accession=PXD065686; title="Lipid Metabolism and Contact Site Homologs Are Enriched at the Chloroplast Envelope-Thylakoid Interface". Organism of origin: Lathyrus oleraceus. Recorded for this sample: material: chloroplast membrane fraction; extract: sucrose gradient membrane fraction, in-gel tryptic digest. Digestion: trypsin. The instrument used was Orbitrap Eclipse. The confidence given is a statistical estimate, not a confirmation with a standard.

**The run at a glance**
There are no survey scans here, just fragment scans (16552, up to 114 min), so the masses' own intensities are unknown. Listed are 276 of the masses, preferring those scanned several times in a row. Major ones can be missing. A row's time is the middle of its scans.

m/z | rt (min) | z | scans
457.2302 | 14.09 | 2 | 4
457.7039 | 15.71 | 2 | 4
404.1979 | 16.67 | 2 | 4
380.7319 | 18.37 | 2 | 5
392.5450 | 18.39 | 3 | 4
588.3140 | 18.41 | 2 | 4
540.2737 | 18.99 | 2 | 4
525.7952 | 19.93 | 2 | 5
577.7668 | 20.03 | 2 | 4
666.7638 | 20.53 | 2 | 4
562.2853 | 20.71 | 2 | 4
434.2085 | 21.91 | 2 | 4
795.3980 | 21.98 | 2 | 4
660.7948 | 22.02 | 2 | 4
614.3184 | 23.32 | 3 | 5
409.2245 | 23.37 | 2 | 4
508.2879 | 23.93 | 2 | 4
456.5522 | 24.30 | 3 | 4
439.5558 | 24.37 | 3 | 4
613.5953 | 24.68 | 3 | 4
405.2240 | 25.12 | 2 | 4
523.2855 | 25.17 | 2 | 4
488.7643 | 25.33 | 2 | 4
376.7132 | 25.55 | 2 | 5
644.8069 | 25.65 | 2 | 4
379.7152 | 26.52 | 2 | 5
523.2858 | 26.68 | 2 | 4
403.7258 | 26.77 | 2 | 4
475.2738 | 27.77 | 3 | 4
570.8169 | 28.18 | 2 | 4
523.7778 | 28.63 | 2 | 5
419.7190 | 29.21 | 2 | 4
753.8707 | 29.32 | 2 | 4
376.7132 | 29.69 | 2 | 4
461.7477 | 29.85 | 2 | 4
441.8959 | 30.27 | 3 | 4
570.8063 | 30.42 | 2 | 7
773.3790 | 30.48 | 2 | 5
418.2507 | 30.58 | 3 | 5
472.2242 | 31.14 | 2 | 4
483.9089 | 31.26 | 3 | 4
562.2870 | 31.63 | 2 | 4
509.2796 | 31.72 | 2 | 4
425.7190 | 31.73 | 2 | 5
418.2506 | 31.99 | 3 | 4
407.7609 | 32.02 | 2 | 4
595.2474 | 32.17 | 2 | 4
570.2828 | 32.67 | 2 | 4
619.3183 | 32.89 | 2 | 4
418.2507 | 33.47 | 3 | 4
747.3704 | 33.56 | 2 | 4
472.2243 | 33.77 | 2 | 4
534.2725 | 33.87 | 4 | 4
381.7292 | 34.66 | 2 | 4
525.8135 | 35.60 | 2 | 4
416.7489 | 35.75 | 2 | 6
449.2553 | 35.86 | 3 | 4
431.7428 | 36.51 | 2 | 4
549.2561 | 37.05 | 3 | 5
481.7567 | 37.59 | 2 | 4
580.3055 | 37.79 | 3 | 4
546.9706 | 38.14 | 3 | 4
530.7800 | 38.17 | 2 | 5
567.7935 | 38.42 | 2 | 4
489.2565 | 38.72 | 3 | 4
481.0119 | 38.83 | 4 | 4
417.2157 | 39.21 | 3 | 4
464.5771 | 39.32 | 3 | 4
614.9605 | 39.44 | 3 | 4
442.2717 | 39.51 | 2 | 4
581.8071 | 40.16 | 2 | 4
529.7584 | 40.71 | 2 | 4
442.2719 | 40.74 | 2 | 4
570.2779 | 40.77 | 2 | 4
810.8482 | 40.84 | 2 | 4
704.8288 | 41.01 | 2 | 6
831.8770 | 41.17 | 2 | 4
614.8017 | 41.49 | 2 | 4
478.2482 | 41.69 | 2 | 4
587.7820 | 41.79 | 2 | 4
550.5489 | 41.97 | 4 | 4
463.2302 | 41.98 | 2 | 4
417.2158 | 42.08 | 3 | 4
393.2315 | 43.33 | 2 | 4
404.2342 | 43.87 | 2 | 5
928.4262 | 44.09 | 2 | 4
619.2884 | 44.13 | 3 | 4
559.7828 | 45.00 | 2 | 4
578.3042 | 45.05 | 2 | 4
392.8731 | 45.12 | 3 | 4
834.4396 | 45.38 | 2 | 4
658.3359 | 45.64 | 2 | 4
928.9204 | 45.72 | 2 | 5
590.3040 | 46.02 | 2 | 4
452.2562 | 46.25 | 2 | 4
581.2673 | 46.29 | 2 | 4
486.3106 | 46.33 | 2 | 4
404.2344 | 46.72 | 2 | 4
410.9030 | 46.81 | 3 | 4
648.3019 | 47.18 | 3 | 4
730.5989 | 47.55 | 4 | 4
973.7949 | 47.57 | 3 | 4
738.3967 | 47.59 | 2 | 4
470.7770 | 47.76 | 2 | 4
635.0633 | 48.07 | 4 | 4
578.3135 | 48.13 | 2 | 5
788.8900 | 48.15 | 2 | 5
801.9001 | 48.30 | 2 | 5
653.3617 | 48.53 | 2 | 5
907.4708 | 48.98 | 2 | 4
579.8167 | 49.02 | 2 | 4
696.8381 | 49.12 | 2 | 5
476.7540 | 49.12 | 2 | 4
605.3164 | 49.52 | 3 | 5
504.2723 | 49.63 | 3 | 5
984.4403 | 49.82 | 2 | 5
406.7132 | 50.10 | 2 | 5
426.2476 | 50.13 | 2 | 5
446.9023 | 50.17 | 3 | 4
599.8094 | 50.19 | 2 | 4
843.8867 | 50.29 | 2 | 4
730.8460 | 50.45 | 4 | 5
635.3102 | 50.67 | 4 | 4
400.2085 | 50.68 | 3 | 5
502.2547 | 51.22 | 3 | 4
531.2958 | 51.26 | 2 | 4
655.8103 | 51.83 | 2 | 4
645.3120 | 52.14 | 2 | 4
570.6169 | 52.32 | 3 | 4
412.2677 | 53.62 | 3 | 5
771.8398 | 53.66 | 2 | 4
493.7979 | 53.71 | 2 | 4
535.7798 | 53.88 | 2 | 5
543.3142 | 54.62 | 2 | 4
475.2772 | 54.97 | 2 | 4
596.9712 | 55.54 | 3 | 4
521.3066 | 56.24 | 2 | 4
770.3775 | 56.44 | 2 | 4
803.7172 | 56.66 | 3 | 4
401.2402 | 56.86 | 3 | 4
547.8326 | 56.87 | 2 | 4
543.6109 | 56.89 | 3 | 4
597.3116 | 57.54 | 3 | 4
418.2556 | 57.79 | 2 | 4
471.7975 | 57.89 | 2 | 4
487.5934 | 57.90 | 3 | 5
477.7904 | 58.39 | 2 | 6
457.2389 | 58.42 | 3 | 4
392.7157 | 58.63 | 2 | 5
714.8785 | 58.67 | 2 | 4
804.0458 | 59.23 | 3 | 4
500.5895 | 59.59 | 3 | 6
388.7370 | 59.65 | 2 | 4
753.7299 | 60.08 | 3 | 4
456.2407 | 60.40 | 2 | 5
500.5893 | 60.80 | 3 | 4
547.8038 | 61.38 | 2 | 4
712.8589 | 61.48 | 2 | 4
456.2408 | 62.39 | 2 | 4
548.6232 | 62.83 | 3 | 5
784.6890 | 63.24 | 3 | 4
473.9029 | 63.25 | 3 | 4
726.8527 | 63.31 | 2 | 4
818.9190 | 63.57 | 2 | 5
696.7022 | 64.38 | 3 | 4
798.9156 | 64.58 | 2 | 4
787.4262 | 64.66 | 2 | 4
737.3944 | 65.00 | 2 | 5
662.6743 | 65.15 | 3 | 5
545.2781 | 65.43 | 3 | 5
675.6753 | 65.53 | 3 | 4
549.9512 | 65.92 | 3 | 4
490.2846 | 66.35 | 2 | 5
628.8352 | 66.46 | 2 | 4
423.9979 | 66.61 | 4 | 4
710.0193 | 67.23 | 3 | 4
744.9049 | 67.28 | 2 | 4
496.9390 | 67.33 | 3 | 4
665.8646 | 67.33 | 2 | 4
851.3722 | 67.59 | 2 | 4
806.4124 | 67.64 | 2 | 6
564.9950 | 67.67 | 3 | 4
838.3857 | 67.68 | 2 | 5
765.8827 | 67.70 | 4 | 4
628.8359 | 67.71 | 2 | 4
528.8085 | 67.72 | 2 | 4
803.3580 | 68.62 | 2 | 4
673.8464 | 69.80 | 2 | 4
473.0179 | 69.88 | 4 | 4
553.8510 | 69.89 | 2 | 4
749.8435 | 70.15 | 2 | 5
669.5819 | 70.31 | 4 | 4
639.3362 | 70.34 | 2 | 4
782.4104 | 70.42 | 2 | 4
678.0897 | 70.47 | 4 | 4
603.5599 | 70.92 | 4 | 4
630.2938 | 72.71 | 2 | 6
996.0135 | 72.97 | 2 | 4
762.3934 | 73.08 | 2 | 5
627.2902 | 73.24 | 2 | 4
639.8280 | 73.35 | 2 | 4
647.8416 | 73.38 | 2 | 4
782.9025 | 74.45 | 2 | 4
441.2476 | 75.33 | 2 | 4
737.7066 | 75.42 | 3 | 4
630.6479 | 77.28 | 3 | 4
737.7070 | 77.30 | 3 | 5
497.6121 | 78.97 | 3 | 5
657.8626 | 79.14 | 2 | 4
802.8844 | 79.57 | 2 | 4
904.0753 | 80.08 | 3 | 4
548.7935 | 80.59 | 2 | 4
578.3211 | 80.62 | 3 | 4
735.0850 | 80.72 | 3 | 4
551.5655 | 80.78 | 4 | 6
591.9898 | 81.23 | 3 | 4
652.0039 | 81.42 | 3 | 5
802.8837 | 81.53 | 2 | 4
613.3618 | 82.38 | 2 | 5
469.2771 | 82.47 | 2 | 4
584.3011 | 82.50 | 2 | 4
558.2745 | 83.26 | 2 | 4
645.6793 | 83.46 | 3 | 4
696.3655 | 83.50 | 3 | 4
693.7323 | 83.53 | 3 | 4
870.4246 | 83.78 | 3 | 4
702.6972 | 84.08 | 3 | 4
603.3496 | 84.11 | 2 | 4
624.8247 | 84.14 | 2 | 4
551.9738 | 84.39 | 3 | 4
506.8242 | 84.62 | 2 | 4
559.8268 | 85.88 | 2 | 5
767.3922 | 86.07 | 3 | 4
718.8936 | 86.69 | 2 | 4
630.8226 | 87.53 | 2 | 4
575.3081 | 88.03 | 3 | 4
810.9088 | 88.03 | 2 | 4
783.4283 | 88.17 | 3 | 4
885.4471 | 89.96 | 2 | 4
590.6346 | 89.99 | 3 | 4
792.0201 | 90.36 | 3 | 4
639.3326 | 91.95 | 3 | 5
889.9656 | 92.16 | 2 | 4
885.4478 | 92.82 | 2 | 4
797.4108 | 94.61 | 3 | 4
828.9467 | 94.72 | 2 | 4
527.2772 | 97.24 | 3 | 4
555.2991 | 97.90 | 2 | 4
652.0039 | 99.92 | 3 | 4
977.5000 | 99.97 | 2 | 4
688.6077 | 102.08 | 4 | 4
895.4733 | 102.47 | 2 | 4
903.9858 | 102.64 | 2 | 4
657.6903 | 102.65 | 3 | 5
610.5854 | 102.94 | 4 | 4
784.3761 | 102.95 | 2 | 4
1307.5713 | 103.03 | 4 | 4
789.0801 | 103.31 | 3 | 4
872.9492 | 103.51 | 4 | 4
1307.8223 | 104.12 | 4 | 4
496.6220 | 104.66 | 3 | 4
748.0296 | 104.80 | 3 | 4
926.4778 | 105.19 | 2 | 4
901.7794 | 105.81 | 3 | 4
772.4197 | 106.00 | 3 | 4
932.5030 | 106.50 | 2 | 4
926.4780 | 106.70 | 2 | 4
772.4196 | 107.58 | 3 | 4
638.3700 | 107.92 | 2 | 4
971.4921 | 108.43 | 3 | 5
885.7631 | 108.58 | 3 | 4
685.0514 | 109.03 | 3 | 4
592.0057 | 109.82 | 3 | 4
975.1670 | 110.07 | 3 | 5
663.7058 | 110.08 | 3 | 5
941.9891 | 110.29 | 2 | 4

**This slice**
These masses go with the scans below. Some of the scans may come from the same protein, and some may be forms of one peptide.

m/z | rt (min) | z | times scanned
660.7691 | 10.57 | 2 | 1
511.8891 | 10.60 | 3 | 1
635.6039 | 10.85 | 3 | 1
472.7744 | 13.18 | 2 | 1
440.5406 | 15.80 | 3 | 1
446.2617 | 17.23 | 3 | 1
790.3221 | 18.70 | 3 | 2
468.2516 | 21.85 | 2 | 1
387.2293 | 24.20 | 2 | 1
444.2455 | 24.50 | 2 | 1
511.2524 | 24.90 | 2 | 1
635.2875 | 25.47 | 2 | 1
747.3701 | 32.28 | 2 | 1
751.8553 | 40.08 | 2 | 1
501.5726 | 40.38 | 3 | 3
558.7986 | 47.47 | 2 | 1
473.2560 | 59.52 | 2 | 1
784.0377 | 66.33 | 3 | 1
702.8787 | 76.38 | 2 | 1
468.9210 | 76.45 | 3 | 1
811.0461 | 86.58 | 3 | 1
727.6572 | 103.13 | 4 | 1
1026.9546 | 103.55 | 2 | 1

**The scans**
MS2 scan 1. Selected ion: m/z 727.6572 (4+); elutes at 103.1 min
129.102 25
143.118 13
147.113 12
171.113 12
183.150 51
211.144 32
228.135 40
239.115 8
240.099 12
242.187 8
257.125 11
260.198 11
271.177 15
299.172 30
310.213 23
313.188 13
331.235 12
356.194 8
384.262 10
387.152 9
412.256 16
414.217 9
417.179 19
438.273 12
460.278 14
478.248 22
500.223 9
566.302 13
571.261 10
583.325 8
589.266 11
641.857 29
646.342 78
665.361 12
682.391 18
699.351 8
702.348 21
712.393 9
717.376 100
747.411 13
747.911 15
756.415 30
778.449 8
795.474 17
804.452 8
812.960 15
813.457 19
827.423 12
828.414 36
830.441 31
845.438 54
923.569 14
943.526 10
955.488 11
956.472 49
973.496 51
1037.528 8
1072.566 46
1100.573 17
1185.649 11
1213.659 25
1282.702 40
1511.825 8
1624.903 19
Fragment ions: no assignments
Match: unassigned
Several fragments fit a peptide of similar m/z: VAGAIGNVLKPGFDTALPIVQQAGEEALK [z=4] - y1 147.11, b2 171.11, b3 228.14, y2 260.20, b4 299.17, y3 331.24, b5 412.26, y4 460.28, y6 646.34, b8 682.39, y7 717.38, b9 795.47, y8 845.44, b10 923.57, y9 973.50, y10 1072.57, y11 1185.65, y12 1282.70, b16 1511.83, b17 1624.90

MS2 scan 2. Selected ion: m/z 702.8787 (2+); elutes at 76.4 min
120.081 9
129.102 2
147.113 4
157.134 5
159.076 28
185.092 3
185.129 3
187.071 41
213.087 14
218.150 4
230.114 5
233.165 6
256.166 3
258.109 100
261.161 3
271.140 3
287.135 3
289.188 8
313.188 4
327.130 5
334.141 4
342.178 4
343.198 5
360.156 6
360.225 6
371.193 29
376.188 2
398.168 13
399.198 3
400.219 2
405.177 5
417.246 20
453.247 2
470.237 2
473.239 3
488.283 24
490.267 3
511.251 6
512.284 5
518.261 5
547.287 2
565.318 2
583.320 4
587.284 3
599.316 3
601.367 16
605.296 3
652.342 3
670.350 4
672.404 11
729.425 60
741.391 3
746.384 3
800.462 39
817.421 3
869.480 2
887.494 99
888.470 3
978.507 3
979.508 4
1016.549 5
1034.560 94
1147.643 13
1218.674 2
Fragment ions: y1 +K 147.11, y2 +A 218.15, y3 +A 289.19, y4 +A 360.23, y5 +G 417.25, y6 +A 488.28, y7 +I 601.37, y8 +A 672.40, y9 +G 729.43, y10 +A 800.46, y11 +S 887.49, y12 +F 1034.56, y13 +L 1147.64, y14 +A 1218.67, b2 +DA 187.07, b3 +A 258.11, b4 +L 371.19, b5 +F 518.26, b6 +S 605.30, y1-H2O 129.10, y4-NH3 343.20, y5-NH3 400.22, y11-H2O 869.48, y12-H2O 1016.55, y13-H2O++ 565.32, b6-H2O 587.28, a2 159.08, a3 230.11, a5 490.27, AL-CO internal 157.13, AL internal 185.13, LF-CO internal 233.17, AAL internal 256.17, LF internal 261.16, AGAA internal 271.14, SAGA internal 287.14, AGAI internal 313.19, imm(F) 120.08
Match: DAALFSAGAIAGAAAK (99%)
From: Uncharacterized protein (KIW84_034204, A0A9D4Y2V5)

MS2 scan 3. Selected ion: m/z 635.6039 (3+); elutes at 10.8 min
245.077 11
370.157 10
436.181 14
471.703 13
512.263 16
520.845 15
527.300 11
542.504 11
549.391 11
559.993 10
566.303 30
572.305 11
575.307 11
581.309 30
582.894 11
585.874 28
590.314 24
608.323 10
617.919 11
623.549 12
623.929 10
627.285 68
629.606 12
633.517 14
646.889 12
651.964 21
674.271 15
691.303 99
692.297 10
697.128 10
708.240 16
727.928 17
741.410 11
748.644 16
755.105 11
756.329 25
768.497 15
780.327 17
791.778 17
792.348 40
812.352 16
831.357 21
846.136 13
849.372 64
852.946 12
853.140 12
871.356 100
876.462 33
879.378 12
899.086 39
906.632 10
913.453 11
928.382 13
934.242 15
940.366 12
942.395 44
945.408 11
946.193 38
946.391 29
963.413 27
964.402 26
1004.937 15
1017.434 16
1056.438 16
Fragment ions: y6 691.30, y7 +T 792.35, y8 +G 849.37, y9 +N 963.41, b5 512.26, b6 +D 627.29, b7 +E 756.33, b8 +D 871.36, b8++ 436.18, b9 +A 942.40, b9++ 471.70, b10 +N 1056.44, b17++ 879.38, y2-NH3 245.08, y6-NH3 674.27, y8-H2O 831.36, y9-H2O 945.41, y9-NH3 946.39, y10-NH3 1017.43, b7-NH3++ 370.16, parent-H2O+++ 629.61
Match: GRSPNDEDANGTGSRENE (99%)
From: Uncharacterized protein (KIW84_064789, A0A9D4WFA7)

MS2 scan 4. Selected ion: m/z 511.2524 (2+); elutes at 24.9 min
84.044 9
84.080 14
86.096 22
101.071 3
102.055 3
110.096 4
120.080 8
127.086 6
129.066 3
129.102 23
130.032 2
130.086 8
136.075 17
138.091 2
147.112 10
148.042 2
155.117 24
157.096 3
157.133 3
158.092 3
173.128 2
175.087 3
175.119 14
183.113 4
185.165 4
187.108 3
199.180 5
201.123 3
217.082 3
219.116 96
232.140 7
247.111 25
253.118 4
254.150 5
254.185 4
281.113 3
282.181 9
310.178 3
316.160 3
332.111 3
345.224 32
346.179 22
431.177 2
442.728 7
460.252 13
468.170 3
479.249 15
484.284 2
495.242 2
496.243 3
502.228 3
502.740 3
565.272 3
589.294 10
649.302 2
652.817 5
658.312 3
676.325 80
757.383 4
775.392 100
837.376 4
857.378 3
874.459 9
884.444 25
Fragment ions: y1 +R 175.12, y2 +G 232.14, y3 +I 345.22, y4 +D 460.25, y5 +E 589.29, y6 +S 676.33, y7 +V 775.39, y8 +V 874.46, b2 +M(+15.99)V 247.11, b3 +V 346.18, y1-NH3 158.09, y6-H2O 658.31, y7-H2O 757.38, b2-CH4SO 183.11, b3-CH4SO 282.18, a2 219.12, parent-CH4SO++ 479.25, parent-NH3++ 502.74, VS internal 187.11, SE internal 217.08, SED internal 332.11, VSED internal 431.18, imm(E-H2O) 84.04, imm(L/I) 86.10, imm(E) 102.06
Match: M(+15.99)VVSEDIGR (99%)
From: Complex III subunit II (KIW84_070535, A0A9D4VI25)

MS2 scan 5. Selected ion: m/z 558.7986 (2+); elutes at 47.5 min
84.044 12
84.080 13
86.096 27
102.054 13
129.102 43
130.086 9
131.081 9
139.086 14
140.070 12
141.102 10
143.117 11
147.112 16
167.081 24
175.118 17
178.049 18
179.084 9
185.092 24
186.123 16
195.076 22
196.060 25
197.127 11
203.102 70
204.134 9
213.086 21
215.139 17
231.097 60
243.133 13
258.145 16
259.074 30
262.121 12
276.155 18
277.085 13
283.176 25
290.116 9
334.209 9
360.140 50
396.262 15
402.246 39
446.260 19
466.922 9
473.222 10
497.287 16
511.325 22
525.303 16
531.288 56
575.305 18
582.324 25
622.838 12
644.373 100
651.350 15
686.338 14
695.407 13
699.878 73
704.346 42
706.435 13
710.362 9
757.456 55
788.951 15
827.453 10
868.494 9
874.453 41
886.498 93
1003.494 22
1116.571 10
Fragment ions: y1 +R 175.12, y4 +GVA 402.25, y5 +E 531.29, y6 +L 644.37, y7 +I 757.46, y8 +E 886.50, b2 +TE 231.10, b3 +E 360.14, b4 +I 473.22, y8-H2O 868.49, b2-H2O 213.09, a2 203.10, imm(E-H2O) 84.04, imm(L/I) 86.10, imm(E) 102.05
Match: TEEILEGVAR (99%)
From: Proteasome subunit alpha type-3 (KIW84_011480, A0A9D5BF16)

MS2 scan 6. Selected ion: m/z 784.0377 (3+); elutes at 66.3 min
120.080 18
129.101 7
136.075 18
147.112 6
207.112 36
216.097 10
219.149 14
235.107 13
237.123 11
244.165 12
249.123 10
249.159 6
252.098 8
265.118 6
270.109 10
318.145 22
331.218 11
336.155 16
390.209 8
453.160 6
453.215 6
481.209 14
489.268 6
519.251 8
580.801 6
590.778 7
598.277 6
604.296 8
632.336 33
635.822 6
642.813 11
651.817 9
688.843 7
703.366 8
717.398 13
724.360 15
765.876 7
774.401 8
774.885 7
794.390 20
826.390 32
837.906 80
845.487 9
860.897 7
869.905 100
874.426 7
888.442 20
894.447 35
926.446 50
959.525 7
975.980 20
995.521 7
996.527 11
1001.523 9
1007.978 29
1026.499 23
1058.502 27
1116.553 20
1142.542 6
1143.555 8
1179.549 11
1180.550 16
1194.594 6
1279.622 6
Fragment ions: y2 +RR 331.22, y6 717.40, y10++ 580.80, y12++ +SE 688.84, y13++ +A 724.36, y15++ +GM(+15.99) 826.39, y16++ +S 869.91, y17++ +I 926.45, y18++ +Y 1007.98, y19++ +T 1058.50, b2 +SF 235.11, b3 +T 336.16, y15-CH4SO++ 794.39, y16-CH4SO++ 837.91, y16-H2O++ 860.90, y17-CH4SO++ 894.45, y18-CH4SO++ 975.98, y19-CH4SO++ 1026.50, b3-H2O 318.15, b4-H2O 481.21, a2 207.11, TN internal 216.10, TY-CO internal 237.12, FT internal 249.12, TY internal 265.12, imm(F) 120.08, imm(Y) 136.08
Match: SFTYISGM(+15.99)ASETNIDLASDRR (99%)
From: Uncharacterized protein (KIW84_050541, A0A9D4WK44)

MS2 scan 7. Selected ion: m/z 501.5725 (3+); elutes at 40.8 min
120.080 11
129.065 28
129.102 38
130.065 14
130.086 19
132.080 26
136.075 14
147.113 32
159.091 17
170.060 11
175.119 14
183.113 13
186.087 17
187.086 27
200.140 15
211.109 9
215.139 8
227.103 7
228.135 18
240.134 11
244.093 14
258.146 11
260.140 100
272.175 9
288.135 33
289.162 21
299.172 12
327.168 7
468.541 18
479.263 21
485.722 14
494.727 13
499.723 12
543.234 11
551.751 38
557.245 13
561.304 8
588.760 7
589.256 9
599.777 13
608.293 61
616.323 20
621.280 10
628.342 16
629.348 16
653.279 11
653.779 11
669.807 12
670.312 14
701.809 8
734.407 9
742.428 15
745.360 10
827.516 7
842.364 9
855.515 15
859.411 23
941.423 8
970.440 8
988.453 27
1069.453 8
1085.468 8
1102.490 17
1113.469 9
Fragment ions: y1 +K 147.11, y4 +GFQ 479.26, y4++ 240.13, y5 +H 616.32, y6 +E 745.36, y7 +N 859.41, y8 +E 988.45, y8++ 494.73, y9 +N 1102.49, y9++ 551.75, y10++ +L 608.29, b2 +TW 288.14, y1-H2O 129.10, y1-NH3 130.09, y2-NH3 258.15, y8-H2O 970.44, y8-H2O++ 485.72, y9-NH3 1085.47, y9-NH3++ 543.23, y10-NH3++ 599.78, b11-H2O++ 669.81, a2 260.14, LN-CO internal 200.14, LN internal 228.14, NE internal 244.09, imm(F) 120.08, imm(W) 159.09, b11-H2O++ isotope 670.31
Match: TWLNENEHGFQK (99%)
From: Uncharacterized protein (KIW84_024496, A0A9D5B7S8)

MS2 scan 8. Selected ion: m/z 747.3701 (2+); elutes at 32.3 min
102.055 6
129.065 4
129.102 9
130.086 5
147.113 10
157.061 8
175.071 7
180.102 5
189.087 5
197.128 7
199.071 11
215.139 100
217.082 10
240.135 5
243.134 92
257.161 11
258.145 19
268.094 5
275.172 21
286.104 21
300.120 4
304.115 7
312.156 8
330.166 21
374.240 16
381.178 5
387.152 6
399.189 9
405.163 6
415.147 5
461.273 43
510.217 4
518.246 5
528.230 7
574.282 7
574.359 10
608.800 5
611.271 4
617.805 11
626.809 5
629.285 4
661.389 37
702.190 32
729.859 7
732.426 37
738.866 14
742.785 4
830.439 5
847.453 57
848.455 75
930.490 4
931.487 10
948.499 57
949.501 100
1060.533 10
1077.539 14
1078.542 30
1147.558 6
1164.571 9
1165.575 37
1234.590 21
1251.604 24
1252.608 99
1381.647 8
Fragment ions: y1 +K 147.11, y2 +Q 275.17, y3 +V 374.24, y4 +S 461.27, y5 +L 574.36, y6 +S 661.39, y7 +A 732.43, y8 +D 847.45, y9 +T 948.50, y10 +E 1077.54, y11 +S 1164.57, y12 +S 1251.60, b2 +LE 243.13, b3 +S 330.17, y1-H2O 129.10, y1-NH3 130.09, y2-H2O 257.16, y2-NH3 258.15, y9-H2O 930.49, y11-NH3 1147.56, y11-NH3++ 574.28, y12-NH3 1234.59, b3-H2O 312.16, b4-H2O 399.19, b5-H2O 528.23, a2 215.14, SS-H2O internal 157.06, SS internal 175.07, ES-CO internal 189.09, ES-H2O internal 199.07, ES internal 217.08, ESS-H2O internal 286.10, ESS internal 304.12, SSET internal 405.16, imm(E) 102.06
Match: LESSETDASLSVQK (99%)
From: Uncharacterized protein (KIW84_056192, A0A9D4WYN2)

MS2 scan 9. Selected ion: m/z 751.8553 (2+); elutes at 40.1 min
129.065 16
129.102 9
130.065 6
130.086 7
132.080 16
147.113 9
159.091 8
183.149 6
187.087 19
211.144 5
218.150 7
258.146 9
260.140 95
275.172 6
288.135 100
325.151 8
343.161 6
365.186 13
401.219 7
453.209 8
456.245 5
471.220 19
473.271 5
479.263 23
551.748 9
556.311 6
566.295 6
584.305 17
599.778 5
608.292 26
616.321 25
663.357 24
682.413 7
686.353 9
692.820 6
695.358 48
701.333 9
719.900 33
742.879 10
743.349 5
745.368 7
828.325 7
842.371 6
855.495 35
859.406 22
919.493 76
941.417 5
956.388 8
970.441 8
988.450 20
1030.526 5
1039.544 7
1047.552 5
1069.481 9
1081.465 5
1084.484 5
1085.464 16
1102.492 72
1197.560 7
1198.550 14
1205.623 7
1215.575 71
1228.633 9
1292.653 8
Same neutral mass as scan 7, at another charge. The peaks in common include scan 7's y4, y5, y6, y7, y8, y9, y9++ and y10++.
Fragment ions: y1 +K 147.11, y2 +Q 275.17, y4 +GF 479.26, y5 +H 616.32, y6 +E 745.37, y7 +N 859.41, y8 +E 988.45, y9 +N 1102.49, y9++ 551.75, y10 +L 1215.58, y10++ 608.29, y11++ +W 701.33, b2 +TW 288.14, b3 +L 401.22, b9 1081.47, y1-H2O 129.10, y1-NH3 130.09, y2-NH3 258.15, y8-H2O 970.44, y9-H2O 1084.48, y9-NH3 1085.46, y10-H2O 1197.56, y10-NH3 1198.55, y10-NH3++ 599.78, y11-NH3++ 692.82, a2 260.14, parent-NH3++ 743.35, LNEN internal 471.22, imm(W) 159.09
Match: TWLNENEHGFQK (99%)
From: Uncharacterized protein (KIW84_024496, A0A9D5B7S8)
Likely interfering peptide: IPSGTQPGSTLVM(+15.99)AK [z=2] - b2 211.14, y2 218.15, y3 365.19, b5 456.25, b6 584.31, y9 919.49, b11 1039.54, y10 1047.55, y12 1205.62, y13 1292.65

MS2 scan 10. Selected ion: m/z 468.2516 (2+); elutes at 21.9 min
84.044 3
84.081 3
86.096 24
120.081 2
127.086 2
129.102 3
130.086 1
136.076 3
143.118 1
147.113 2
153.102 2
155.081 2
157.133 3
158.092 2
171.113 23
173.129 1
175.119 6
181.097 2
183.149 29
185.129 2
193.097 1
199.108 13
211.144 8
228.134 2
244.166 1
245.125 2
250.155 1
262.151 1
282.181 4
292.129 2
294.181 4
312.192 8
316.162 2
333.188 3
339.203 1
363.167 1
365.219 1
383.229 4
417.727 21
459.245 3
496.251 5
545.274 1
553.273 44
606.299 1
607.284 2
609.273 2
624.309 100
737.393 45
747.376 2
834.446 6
Fragment ions: y1 +R 175.12, y2 +S 262.15, y3 +A 333.19, y4 +Y 496.25, y5 +G 553.27, y6 +A 624.31, y7 +I 737.39, y8 +P 834.45, y8++ 417.73, b2 +TP 199.11, b3 +I 312.19, b4 +A 383.23, y1-NH3 158.09, y2-NH3 245.13, y3-NH3 316.16, y6-H2O 606.30, y6-NH3 607.28, b2-H2O 181.10, b3-H2O 294.18, b4-H2O 365.22, a2 171.11, parent-H2O++ 459.25, IA-CO internal 157.13, PI-CO internal 183.15, IA internal 185.13, PI internal 211.14, PIA internal 282.18, AGY internal 292.13, PIAG internal 339.20, AGYA internal 363.17, imm(L/I) 86.10, imm(Y) 136.08
Match: TPIAGYASR (99%)
From: Porphobilinogen deaminase, chloroplastic (HEMC, Q43082)

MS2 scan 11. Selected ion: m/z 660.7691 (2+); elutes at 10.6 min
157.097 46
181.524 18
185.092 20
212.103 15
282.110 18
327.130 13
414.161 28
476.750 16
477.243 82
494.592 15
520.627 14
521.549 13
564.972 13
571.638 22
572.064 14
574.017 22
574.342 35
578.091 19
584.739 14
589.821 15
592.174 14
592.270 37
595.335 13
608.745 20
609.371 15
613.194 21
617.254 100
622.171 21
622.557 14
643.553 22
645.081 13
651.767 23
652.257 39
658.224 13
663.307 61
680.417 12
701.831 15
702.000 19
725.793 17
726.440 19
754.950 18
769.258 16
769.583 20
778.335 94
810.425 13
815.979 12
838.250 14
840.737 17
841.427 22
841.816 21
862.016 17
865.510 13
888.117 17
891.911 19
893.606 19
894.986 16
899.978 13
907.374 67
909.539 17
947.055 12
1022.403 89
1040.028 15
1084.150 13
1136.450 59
Fragment ions: y5 477.24, y6 +N(+0.98) 592.27, y7 +A 663.31, y8 +D 778.34, y9 +E 907.37, y10 +D 1022.40, y11 +N 1136.45, y12++ +P 617.25, b2 +SP 185.09, b4 +ND 414.16, y12-NH3++ 608.75, b3-NH3 282.11, a2 157.10, parent-H2O++ 651.77, parent-NH3++ 652.26, PN internal 212.10, PND internal 327.13
Match: SPNDEDAN(+0.98)GTGSR (99%)
From: Uncharacterized protein (KIW84_064789, A0A9D4WFA7)

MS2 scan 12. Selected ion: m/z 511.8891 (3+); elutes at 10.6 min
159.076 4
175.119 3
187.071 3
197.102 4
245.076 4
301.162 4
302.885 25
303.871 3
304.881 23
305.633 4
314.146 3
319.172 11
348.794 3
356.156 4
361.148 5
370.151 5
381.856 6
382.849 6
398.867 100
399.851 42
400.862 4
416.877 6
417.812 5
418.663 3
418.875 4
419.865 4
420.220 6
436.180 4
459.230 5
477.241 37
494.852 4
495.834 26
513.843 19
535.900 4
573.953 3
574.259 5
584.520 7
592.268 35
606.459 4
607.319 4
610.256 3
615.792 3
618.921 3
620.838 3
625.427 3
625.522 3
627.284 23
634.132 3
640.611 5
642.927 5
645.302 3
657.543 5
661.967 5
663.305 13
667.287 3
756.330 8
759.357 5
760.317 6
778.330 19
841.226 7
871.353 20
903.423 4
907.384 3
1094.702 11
Compared with scan 11, this peptide measures about 213.12 Da heavier. The peaks in common include that scan's y5, y6, y7 and y8. Shifted by that mass: that scan's b4 to 627.28 (b6 here).
Fragment ions: y1 +R 175.12, y3 +GS 319.17, y4 +T 420.22, y5 +G 477.24, y6 +N(+0.98) 592.27, y7 +A 663.31, y8 +D 778.33, b3 +GRS 301.16, b6 +PND 627.28, b6++ 314.15, b7 +E 756.33, b8 +D 871.35, b8++ 436.18, y5-H2O 459.23, y6-H2O 574.26, y8-H2O 760.32, b2-NH3 197.10, b6-NH3 610.26, b6-NH3++ 305.63, b7-NH3++ 370.15
Match: GRSPNDEDAN(+0.98)GTGSR (99%)
From: Uncharacterized protein (KIW84_064789, A0A9D4WFA7)

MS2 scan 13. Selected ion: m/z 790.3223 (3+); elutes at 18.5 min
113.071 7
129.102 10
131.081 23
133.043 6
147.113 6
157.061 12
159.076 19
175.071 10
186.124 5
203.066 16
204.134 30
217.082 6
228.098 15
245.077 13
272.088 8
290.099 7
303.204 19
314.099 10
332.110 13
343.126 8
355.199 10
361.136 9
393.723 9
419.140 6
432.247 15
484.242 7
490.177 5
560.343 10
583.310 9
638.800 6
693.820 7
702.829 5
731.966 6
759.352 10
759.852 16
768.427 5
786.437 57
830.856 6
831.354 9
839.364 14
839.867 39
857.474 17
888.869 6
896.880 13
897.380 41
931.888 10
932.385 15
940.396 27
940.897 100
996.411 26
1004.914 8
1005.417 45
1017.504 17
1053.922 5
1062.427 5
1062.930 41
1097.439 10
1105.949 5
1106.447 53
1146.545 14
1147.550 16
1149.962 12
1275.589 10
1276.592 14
Fragment ions: y1 +K 147.11, y2 +G 204.13, y3 +V 303.20, y4 +E 432.25, y5 +K 560.34, y7 +PE 786.44, y7++ 393.72, y8 +A 857.47, y9 +C(+57.02) 1017.50, y10 +E 1146.55, y11 +E 1275.59, y13++ +NQ 759.35, y14++ +C(+57.02) 839.36, y15++ +D 896.88, y16++ +S 940.40, y17++ +E 1004.91, y18++ +D 1062.43, y19++ +S 1105.95, b2 +AS 159.08, b4 +SD 361.14, b5 +E 490.18, y1-H2O 129.10, y2-H2O 186.12, y7-H2O 768.43, y12-NH3++ 693.82, y14-NH3++ 830.86, y16-NH3++ 931.89, y17-NH3++ 996.41, y18-NH3++ 1053.92, y19-NH3++ 1097.44, b3-H2O 228.10, b4-H2O 343.13, a2 131.08, SS-H2O internal 157.06, SS internal 175.07, SD internal 203.07, ES internal 217.08, DE internal 245.08, SSD-H2O internal 272.09, SSD internal 290.10, SDE-H2O internal 314.10, SDE internal 332.11, PEK internal 355.20, SSDE internal 419.14, PEKE internal 484.24, PEKEV internal 583.31, imm(C(cam)) 133.04, y13++ isotope 759.85, y14-NH3++ isotope 831.35, y16-NH3++ isotope 932.39, y10 isotope 1147.55, y11 isotope 1276.59
Match: ASSDESDC(+57.02)NQEEC(+57.02)APEKEVGK (99%)
From: Uncharacterized protein (KIW84_056192, A0A9D4WYN2)

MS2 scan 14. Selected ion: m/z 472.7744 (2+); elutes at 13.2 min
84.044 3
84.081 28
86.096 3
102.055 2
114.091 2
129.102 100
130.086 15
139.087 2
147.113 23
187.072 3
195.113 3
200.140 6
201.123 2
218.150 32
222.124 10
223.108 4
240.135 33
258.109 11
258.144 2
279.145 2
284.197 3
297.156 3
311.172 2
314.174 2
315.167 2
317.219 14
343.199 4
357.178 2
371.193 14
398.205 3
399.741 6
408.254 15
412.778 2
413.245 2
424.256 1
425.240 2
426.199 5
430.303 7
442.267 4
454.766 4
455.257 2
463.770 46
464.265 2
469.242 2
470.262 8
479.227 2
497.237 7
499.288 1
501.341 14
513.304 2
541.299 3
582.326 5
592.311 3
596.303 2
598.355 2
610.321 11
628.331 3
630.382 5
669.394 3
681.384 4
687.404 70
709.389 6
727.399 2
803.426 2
Fragment ions: y1 +K 147.11, y2 +A 218.15, y3 +V 317.22, y4 +L 430.30, y5 +A 501.34, y6 +E 630.38, y7 +G 687.40, y8++ +K 408.25, b2 +EK 258.14, b3 +G 315.17, b6 +EAL 628.33, b7 +V 727.40, y1-H2O 129.10, y1-NH3 130.09, y2-H2O 200.14, y2-NH3 201.12, y7-H2O 669.39, y8-NH3++ 399.74, b2-H2O 240.14, b3-H2O 297.16, b4-H2O 426.20, b5-H2O 497.24, b6-H2O 610.32, b7-H2O 709.39, a1 102.06, parent-H2O++ 463.77, parent-NH3++ 464.27, GE internal 187.07, GEA internal 258.11, ALV internal 284.20, EAL internal 314.17, GEAL internal 371.19, imm(E-H2O) 84.04, imm(K-NH3) 84.08, imm(L/I) 86.10
Match: EKGEALVAK (99%)
From: Saccharopine dehydrogenase NADP binding domain-containing protein (KIW84_074118, A0A9D4VRV3)

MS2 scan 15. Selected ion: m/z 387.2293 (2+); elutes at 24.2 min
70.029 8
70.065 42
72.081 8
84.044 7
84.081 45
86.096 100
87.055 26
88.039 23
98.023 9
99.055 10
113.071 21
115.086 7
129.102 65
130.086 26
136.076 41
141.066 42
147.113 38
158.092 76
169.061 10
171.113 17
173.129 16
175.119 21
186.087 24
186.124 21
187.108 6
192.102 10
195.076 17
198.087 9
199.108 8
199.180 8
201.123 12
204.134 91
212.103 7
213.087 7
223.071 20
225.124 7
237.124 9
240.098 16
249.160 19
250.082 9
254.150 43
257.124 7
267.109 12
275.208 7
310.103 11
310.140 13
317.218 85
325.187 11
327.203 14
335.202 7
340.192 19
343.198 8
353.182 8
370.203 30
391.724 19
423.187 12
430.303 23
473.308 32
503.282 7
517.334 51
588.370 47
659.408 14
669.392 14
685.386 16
Fragment ions: y1 +K 147.11, y2 +G 204.13, y3 +L 317.22, y4 +L 430.30, y5 +S 517.33, y6 +A 588.37, y7 +A 659.41, b2 +NA 186.09, b3 +A 257.12, y1-H2O 129.10, y1-NH3 130.09, y2-H2O 186.12, y2-NH3 187.11, b2-NH3 169.06, b3-NH3 240.10, a1 87.06, a2 158.09, LG internal 171.11, SL-CO internal 173.13, SL internal 201.12, AASL internal 343.20, imm(K-NH3) 84.08, imm(L/I) 86.10
Match: NAASLLGK (99%)
From: Uncharacterized protein (KIW84_050541, A0A9D4WK44)

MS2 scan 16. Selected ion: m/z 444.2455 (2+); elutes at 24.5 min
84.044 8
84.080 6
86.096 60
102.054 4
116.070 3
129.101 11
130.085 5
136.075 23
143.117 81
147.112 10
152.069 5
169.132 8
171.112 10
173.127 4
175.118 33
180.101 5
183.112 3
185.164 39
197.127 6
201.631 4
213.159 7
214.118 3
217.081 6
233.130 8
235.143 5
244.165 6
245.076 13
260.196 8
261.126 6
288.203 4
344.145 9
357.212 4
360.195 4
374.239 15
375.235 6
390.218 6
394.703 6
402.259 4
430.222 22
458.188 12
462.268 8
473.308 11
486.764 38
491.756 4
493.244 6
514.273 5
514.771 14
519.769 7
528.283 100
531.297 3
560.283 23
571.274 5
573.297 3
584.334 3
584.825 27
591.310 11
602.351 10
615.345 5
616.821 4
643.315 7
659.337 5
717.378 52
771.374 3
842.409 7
Fragment ions: y1 +K 147.11, y2 +L 260.20, y3 +N 374.24, y4 +V 473.31, y5 +E 602.35, y6 +D 717.38, b2 +AV 171.11, y1-H2O 129.10, y1-NH3 130.09, y3-NH3 357.21, y5-H2O 584.33, a2 143.12, VDE internal 344.15, DEVN internal 458.19, imm(E-H2O) 84.04, imm(K-NH3) 84.08, imm(L/I) 86.10, imm(E) 102.05
Match: AVDEVNLK (99%)
From: Complex III subunit II (KIW84_070535, A0A9D4VI25)

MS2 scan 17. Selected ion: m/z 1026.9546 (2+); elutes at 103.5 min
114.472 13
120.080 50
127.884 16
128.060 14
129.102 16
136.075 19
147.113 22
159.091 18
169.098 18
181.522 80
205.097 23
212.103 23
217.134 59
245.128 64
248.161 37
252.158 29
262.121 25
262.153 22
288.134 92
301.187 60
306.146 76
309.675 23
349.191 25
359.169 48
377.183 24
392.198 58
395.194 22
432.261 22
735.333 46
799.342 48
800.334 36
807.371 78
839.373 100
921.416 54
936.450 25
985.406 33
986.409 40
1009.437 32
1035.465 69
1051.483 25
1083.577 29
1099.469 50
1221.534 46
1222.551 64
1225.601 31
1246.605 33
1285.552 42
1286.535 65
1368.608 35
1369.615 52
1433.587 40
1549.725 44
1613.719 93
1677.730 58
Fragment ions: y1 +K 147.11, y2 +T 248.16, y3 +M(+15.99) 395.19, y7 799.34, y8 +W 985.41, y9 +N 1099.47, y10 +W 1285.55, b2 +FG 205.10, b3 +T 306.15, b4 +A 377.18, y1-H2O 129.10, y7-CH4SO 735.33, y8-CH4SO 921.42, y9-CH4SO 1035.47, y10-CH4SO 1221.53, y11-CH4SO 1368.61, b3-H2O 288.13, b4-H2O 359.17, b8-H2O 936.45, b9-NH3 1051.48, PFF internal 392.20, imm(F) 120.08, imm(W) 159.09, y8 isotope 986.41, y11-CH4SO isotope 1369.62
Match: FGTAPFFWNWGM(+15.99)EAM(+15.99)TK (99%)
From: Saccharopine dehydrogenase NADP binding domain-containing protein (KIW84_074118, A0A9D4VRV3)

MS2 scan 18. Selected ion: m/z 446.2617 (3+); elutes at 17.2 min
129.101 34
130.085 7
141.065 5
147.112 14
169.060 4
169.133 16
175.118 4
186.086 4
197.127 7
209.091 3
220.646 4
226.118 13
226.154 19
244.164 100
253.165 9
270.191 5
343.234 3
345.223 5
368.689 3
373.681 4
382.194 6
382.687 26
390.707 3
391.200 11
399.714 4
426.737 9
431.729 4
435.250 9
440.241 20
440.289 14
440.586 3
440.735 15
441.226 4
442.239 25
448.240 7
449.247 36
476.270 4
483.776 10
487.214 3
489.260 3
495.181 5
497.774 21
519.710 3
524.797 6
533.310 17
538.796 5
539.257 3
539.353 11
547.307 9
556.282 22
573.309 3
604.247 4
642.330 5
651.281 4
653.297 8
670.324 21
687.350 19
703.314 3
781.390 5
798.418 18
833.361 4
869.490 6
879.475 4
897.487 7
Fragment ions: y1 +K 147.11, y2 +P 244.16, y3 +V 343.23, y4 +P 440.29, y4++ 220.65, y5 +V 539.35, b2 +LR 270.19, b4 +GN(+0.98) 442.24, b5 +N 556.28, b6 +N 670.32, b7 +K 798.42, b7++ 399.71, b8 +V 897.49, b8++ 449.25, b9++ +P 497.77, b10++ +V 547.31, y1-H2O 129.10, y1-NH3 130.09, y2-H2O 226.15, b2-NH3 253.17, b5-NH3 539.26, b6-NH3 653.30, b7-NH3 781.39, b7-H2O++ 390.71, b7-NH3++ 391.20, b8-H2O 879.48, b8-H2O++ 440.24, b8-NH3++ 440.74, b9-NH3++ 489.26, b10-NH3++ 538.80, a6 642.33, a8 869.49, parent-NH3+++ 440.59, VP-CO internal 169.13, VP internal 197.13
Match: LRGN(+0.98)NNKVPVPK (85%); or LRGNN(+0.98)NKVPVPK (10%)
From: Uncharacterized protein (KIW84_024496, A0A9D5B7S8)

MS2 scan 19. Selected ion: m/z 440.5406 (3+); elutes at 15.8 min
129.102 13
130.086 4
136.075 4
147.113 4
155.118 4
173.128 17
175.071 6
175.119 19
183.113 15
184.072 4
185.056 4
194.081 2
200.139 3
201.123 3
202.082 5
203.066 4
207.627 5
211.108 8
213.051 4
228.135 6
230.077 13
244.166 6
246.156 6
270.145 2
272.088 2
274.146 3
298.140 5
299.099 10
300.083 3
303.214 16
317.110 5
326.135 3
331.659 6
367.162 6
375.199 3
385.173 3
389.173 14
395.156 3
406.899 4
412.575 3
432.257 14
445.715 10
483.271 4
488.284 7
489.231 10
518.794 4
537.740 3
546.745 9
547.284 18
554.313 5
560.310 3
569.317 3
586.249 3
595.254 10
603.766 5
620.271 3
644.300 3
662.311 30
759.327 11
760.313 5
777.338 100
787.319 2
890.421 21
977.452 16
Fragment ions: y1 +R 175.12, y2 +K 303.21, y3 +E 432.26, y4 +D 547.28, y4++ 274.15, y5 +D 662.31, y5++ 331.66, y6 +D 777.34, y6++ 389.17, y7 +I 890.42, y7++ 445.72, y8 +S 977.45, y8++ 489.23, y9++ +D 546.75, y10++ +N 603.77, b2 +LN 228.14, y3-H2O++ 207.63, y5-H2O 644.30, y6-H2O 759.33, y6-NH3 760.31, y9-H2O++ 537.74, y10-NH3++ 595.25, b2-NH3 211.11, b3-NH3 326.14, a2 200.14, SI-CO internal 173.13, DS-CO internal 175.07, SI-H2O internal 183.11, DS-H2O internal 185.06, SI internal 201.12, ND-CO internal 202.08, DS internal 203.07, ND internal 230.08, NDS-H2O internal 299.10, NDS internal 317.11
Match: LNDSIDDDEKR (99%)
From: Uncharacterized protein (KIW84_025487, A0A9D5BD83)

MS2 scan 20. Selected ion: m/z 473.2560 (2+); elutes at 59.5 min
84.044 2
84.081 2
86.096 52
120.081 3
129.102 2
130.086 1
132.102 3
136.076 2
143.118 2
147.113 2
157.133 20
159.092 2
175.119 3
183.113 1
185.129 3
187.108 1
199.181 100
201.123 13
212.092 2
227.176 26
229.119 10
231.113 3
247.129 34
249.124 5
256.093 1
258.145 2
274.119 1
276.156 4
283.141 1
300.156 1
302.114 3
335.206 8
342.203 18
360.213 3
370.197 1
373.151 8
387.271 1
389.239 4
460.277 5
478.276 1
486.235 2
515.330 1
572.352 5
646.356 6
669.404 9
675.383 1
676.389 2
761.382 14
Fragment ions: y1 +K 147.11, y2 +E 276.16, y3 +L 389.24, y4 +A 460.28, y5 +W 646.36, y6 +D 761.38, b2 +AL 185.13, b3 +D 300.16, b4 +W 486.24, y1-H2O 129.10, y1-NH3 130.09, y2-H2O 258.15, a2 157.13, DWA internal 373.15, imm(E-H2O) 84.04, imm(K-NH3) 84.08, imm(L/I) 86.10, imm(W) 159.09
Match: ALDWALEK (99%)
From: Clp R domain-containing protein (KIW84_025271, A0A9D4YIS2)

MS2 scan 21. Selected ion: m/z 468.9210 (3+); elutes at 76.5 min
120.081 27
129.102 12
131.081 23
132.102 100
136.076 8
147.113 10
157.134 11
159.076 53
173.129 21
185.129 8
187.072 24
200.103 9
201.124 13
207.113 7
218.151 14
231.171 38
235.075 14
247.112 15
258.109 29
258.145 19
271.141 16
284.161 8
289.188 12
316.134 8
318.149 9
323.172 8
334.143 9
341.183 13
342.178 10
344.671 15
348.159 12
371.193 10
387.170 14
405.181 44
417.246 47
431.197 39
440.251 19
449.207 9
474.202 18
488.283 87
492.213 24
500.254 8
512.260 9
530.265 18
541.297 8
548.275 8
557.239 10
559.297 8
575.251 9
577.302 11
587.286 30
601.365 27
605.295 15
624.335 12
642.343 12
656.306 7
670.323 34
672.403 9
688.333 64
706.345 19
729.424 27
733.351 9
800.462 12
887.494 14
The same neutral mass as scan 2, in a different charge state and at about the same time. Recurring here: scan 2's y3, y5, y6, y7, y8, y9, y10 and y11.
Fragment ions: y1 +K 147.11, y2 +A 218.15, y3 +A 289.19, y5 +GA 417.25, y6 +A 488.28, y7 +I 601.37, y8 +A 672.40, y9 +G 729.42, y10 +A 800.46, y11 +S 887.49, b2 +DA 187.07, b3 +A 258.11, b4 +L 371.19, b6 +FS 605.30, b8 +AG 733.35, y1-H2O 129.10, y2-NH3 201.12, b5-H2O 500.25, b6-H2O 587.29, a2 159.08, a6 577.30, AGA internal 200.10, AGAA internal 271.14, imm(F) 120.08
Match: DAALFSAGAIAGAAAK (99%)
From: Uncharacterized protein (KIW84_034204, A0A9D4Y2V5)
Likely interfering peptide: SAVM(+15.99)SLTVL [z=2] - y1 132.10, y2 231.17, b3 258.15, b4 405.18, b5 492.21, b7 706.35

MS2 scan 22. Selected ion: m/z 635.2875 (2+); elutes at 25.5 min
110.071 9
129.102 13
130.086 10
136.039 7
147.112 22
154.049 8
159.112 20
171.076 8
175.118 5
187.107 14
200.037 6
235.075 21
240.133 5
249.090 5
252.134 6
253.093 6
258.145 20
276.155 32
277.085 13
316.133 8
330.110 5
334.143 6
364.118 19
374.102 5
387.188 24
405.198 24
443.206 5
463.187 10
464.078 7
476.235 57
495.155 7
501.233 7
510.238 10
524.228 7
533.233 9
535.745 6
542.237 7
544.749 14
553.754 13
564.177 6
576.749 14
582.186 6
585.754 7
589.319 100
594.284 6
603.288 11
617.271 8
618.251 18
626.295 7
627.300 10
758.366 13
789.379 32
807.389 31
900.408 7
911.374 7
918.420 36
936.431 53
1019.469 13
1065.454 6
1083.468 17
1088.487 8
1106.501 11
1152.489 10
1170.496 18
Fragment ions: y1 +K 147.11, y2 +E 276.16, y3 +E 405.20, y4 +A 476.24, y5 +L 589.32, y6 +W(+31.99) 807.39, y7 +E 936.43, y8 +M(+15.99) 1083.47, y8++ 542.24, y9 +S 1170.50, y9++ 585.75, b2 +VS 187.11, b3 +M(+15.99) 334.14, b4 +E 463.19, y1-H2O 129.10, y1-NH3 130.09, y2-H2O 258.15, y3-H2O 387.19, y6-H2O 789.38, y7-H2O 918.42, y8-CH4SO 1019.47, y8-H2O 1065.45, y8-CH4SO++ 510.24, y8-H2O++ 533.23, y9-CH4SO 1106.50, y9-H2O 1152.49, y9-CH4SO++ 553.75, y9-H2O++ 576.75, b3-H2O 316.13, a2 159.11, parent-CH4SO++ 603.29, SM(+15.99) internal 235.08, M(+15.99)E-CO internal 249.09, M(+15.99)E internal 277.09, SM(+15.99)E internal 364.12, M(+15.99)EW(+31.99) internal 495.16, SM(+15.99)EW(+31.99) internal 582.19
Match: VSM(+15.99)EW(+31.99)LAEEK (90%)
From: Uncharacterized protein (KIW84_056192, A0A9D4WYN2)

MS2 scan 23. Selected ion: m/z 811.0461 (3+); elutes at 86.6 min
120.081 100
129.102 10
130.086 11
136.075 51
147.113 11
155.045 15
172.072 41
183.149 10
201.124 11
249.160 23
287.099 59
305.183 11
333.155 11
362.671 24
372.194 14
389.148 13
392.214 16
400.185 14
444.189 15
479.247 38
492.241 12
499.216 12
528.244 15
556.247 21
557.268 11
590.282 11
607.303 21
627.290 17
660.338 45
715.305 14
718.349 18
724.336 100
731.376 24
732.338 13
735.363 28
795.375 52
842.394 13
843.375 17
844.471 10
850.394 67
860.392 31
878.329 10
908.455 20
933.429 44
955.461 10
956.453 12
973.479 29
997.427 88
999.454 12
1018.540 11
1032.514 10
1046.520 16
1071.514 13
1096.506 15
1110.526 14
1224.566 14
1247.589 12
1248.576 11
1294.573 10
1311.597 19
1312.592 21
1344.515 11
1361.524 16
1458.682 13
Fragment ions: y1 +K 147.11, y3 +GT 305.18, y4 +S 392.21, y5 +S 479.25, y6 +Q 607.30, y7 +Q 735.36, y8 +D 850.39, y9 +M(+15.99) 997.43, y9++ 499.22, y10 +I 1110.53, y11 +N 1224.57, y12 +S 1311.60, y13 +F 1458.68, b2 +NG 172.07, b3 +D 287.10, b4 +I 400.19, b5 +Q 528.24, b7 +GF 732.34, b8 +Q 860.39, b9 +L 973.48, y1-H2O 129.10, y1-NH3 130.09, y6-NH3 590.28, y7-NH3 718.35, y9-CH4SO 933.43, y10-CH4SO 1046.52, y12-CH4SO 1247.59, y12-NH3 1294.57, b2-NH3 155.05, b7-NH3 715.31, b8-H2O 842.39, b8-NH3 843.38, b9-H2O 955.46, b9-NH3 956.45, QGF internal 333.16, imm(F) 120.08, y12 isotope 1312.59
Match: NGDIQGFQLFSNIM(+15.99)DQQSSGTK (99%)
From: Uncharacterized protein (KIW84_025487, A0A9D5BD83)

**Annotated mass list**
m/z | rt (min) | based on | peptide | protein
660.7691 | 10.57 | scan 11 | SPNDEDAN(+0.98)GTGSR | Uncharacterized protein (A0A9D4WFA7)
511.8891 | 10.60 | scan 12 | GRSPNDEDAN(+0.98)GTGSR | Uncharacterized protein (A0A9D4WFA7)
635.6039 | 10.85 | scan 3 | GRSPNDEDANGTGSRENE | Uncharacterized protein (A0A9D4WFA7)
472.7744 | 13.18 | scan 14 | EKGEALVAK | Saccharopine dehydrogenase NADP binding domain-containing protein (A0A9D4VRV3)
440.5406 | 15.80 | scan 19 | LNDSIDDDEKR | Uncharacterized protein (A0A9D5BD83)
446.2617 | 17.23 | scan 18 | LRGN(+0.98)NNKVPVPK (site uncertain) | Uncharacterized protein (A0A9D5B7S8)
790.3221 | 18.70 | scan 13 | ASSDESDC(+57.02)NQEEC(+57.02)APEKEVGK | Uncharacterized protein (A0A9D4WYN2)
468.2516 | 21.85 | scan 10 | TPIAGYASR | HEMC
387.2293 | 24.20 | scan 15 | NAASLLGK | Uncharacterized protein (A0A9D4WK44)
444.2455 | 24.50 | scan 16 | AVDEVNLK | Complex III subunit II (A0A9D4VI25)
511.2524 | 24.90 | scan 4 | M(+15.99)VVSEDIGR | Complex III subunit II (A0A9D4VI25)
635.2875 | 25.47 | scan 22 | VSM(+15.99)EW(+31.99)LAEEK | Uncharacterized protein (A0A9D4WYN2)
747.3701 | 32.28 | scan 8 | LESSETDASLSVQK | Uncharacterized protein (A0A9D4WYN2)
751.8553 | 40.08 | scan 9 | TWLNENEHGFQK | Uncharacterized protein (A0A9D5B7S8)
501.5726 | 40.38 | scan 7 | TWLNENEHGFQK | Uncharacterized protein (A0A9D5B7S8)
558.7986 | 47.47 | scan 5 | TEEILEGVAR | Proteasome subunit alpha type-3 (A0A9D5BF16)
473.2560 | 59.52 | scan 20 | ALDWALEK | Clp R domain-containing protein (A0A9D4YIS2)
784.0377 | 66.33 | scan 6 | SFTYISGM(+15.99)ASETNIDLASDRR | Uncharacterized protein (A0A9D4WK44)
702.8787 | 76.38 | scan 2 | DAALFSAGAIAGAAAK | Uncharacterized protein (A0A9D4Y2V5)
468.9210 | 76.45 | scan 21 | DAALFSAGAIAGAAAK | Uncharacterized protein (A0A9D4Y2V5)
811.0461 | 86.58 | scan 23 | NGDIQGFQLFSNIM(+15.99)DQQSSGTK | Uncharacterized protein (A0A9D5BD83)
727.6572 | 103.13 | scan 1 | no label | -
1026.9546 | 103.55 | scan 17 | FGTAPFFWNWGM(+15.99)EAM(+15.99)TK | Saccharopine dehydrogenase NADP binding domain-containing protein (A0A9D4VRV3)

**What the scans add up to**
- Scans 3, 11 and 12: 3 peptides of Uncharacterized protein (KIW84_064789, A0A9D4WFA7). These scans cover residues 158-175 of its 175 residues.
- Scans 4 and 16: 2 peptides of Complex III subunit II (KIW84_070535, A0A9D4VI25). These scans cover residues 438-446 and 463-470 of its 508 residues.
- Scans 6 and 15: 2 peptides of Uncharacterized protein (KIW84_050541, A0A9D4WK44). These scans cover residues 151-158 and 176-196 of its 222 residues.
- Scans 7, 9 and 18: 2 peptides of Uncharacterized protein (KIW84_024496, A0A9D5B7S8). These scans cover residues 96-107 and 152-163 of its 172 residues.
- Scans 8, 13 and 22: 3 peptides of Uncharacterized protein (KIW84_056192, A0A9D4WYN2). These scans cover residues 40-70 and 213-226 of its 326 residues.
- Scans 14 and 17: 2 peptides of Saccharopine dehydrogenase NADP binding domain-containing protein (KIW84_074118, A0A9D4VRV3). These scans cover residues 68-76 and 307-323 of its 455 residues.
- Scans 19 and 23: 2 peptides of Uncharacterized protein (KIW84_025487, A0A9D5BD83). These scans cover residues 223-244 and 290-300 of its 303 residues.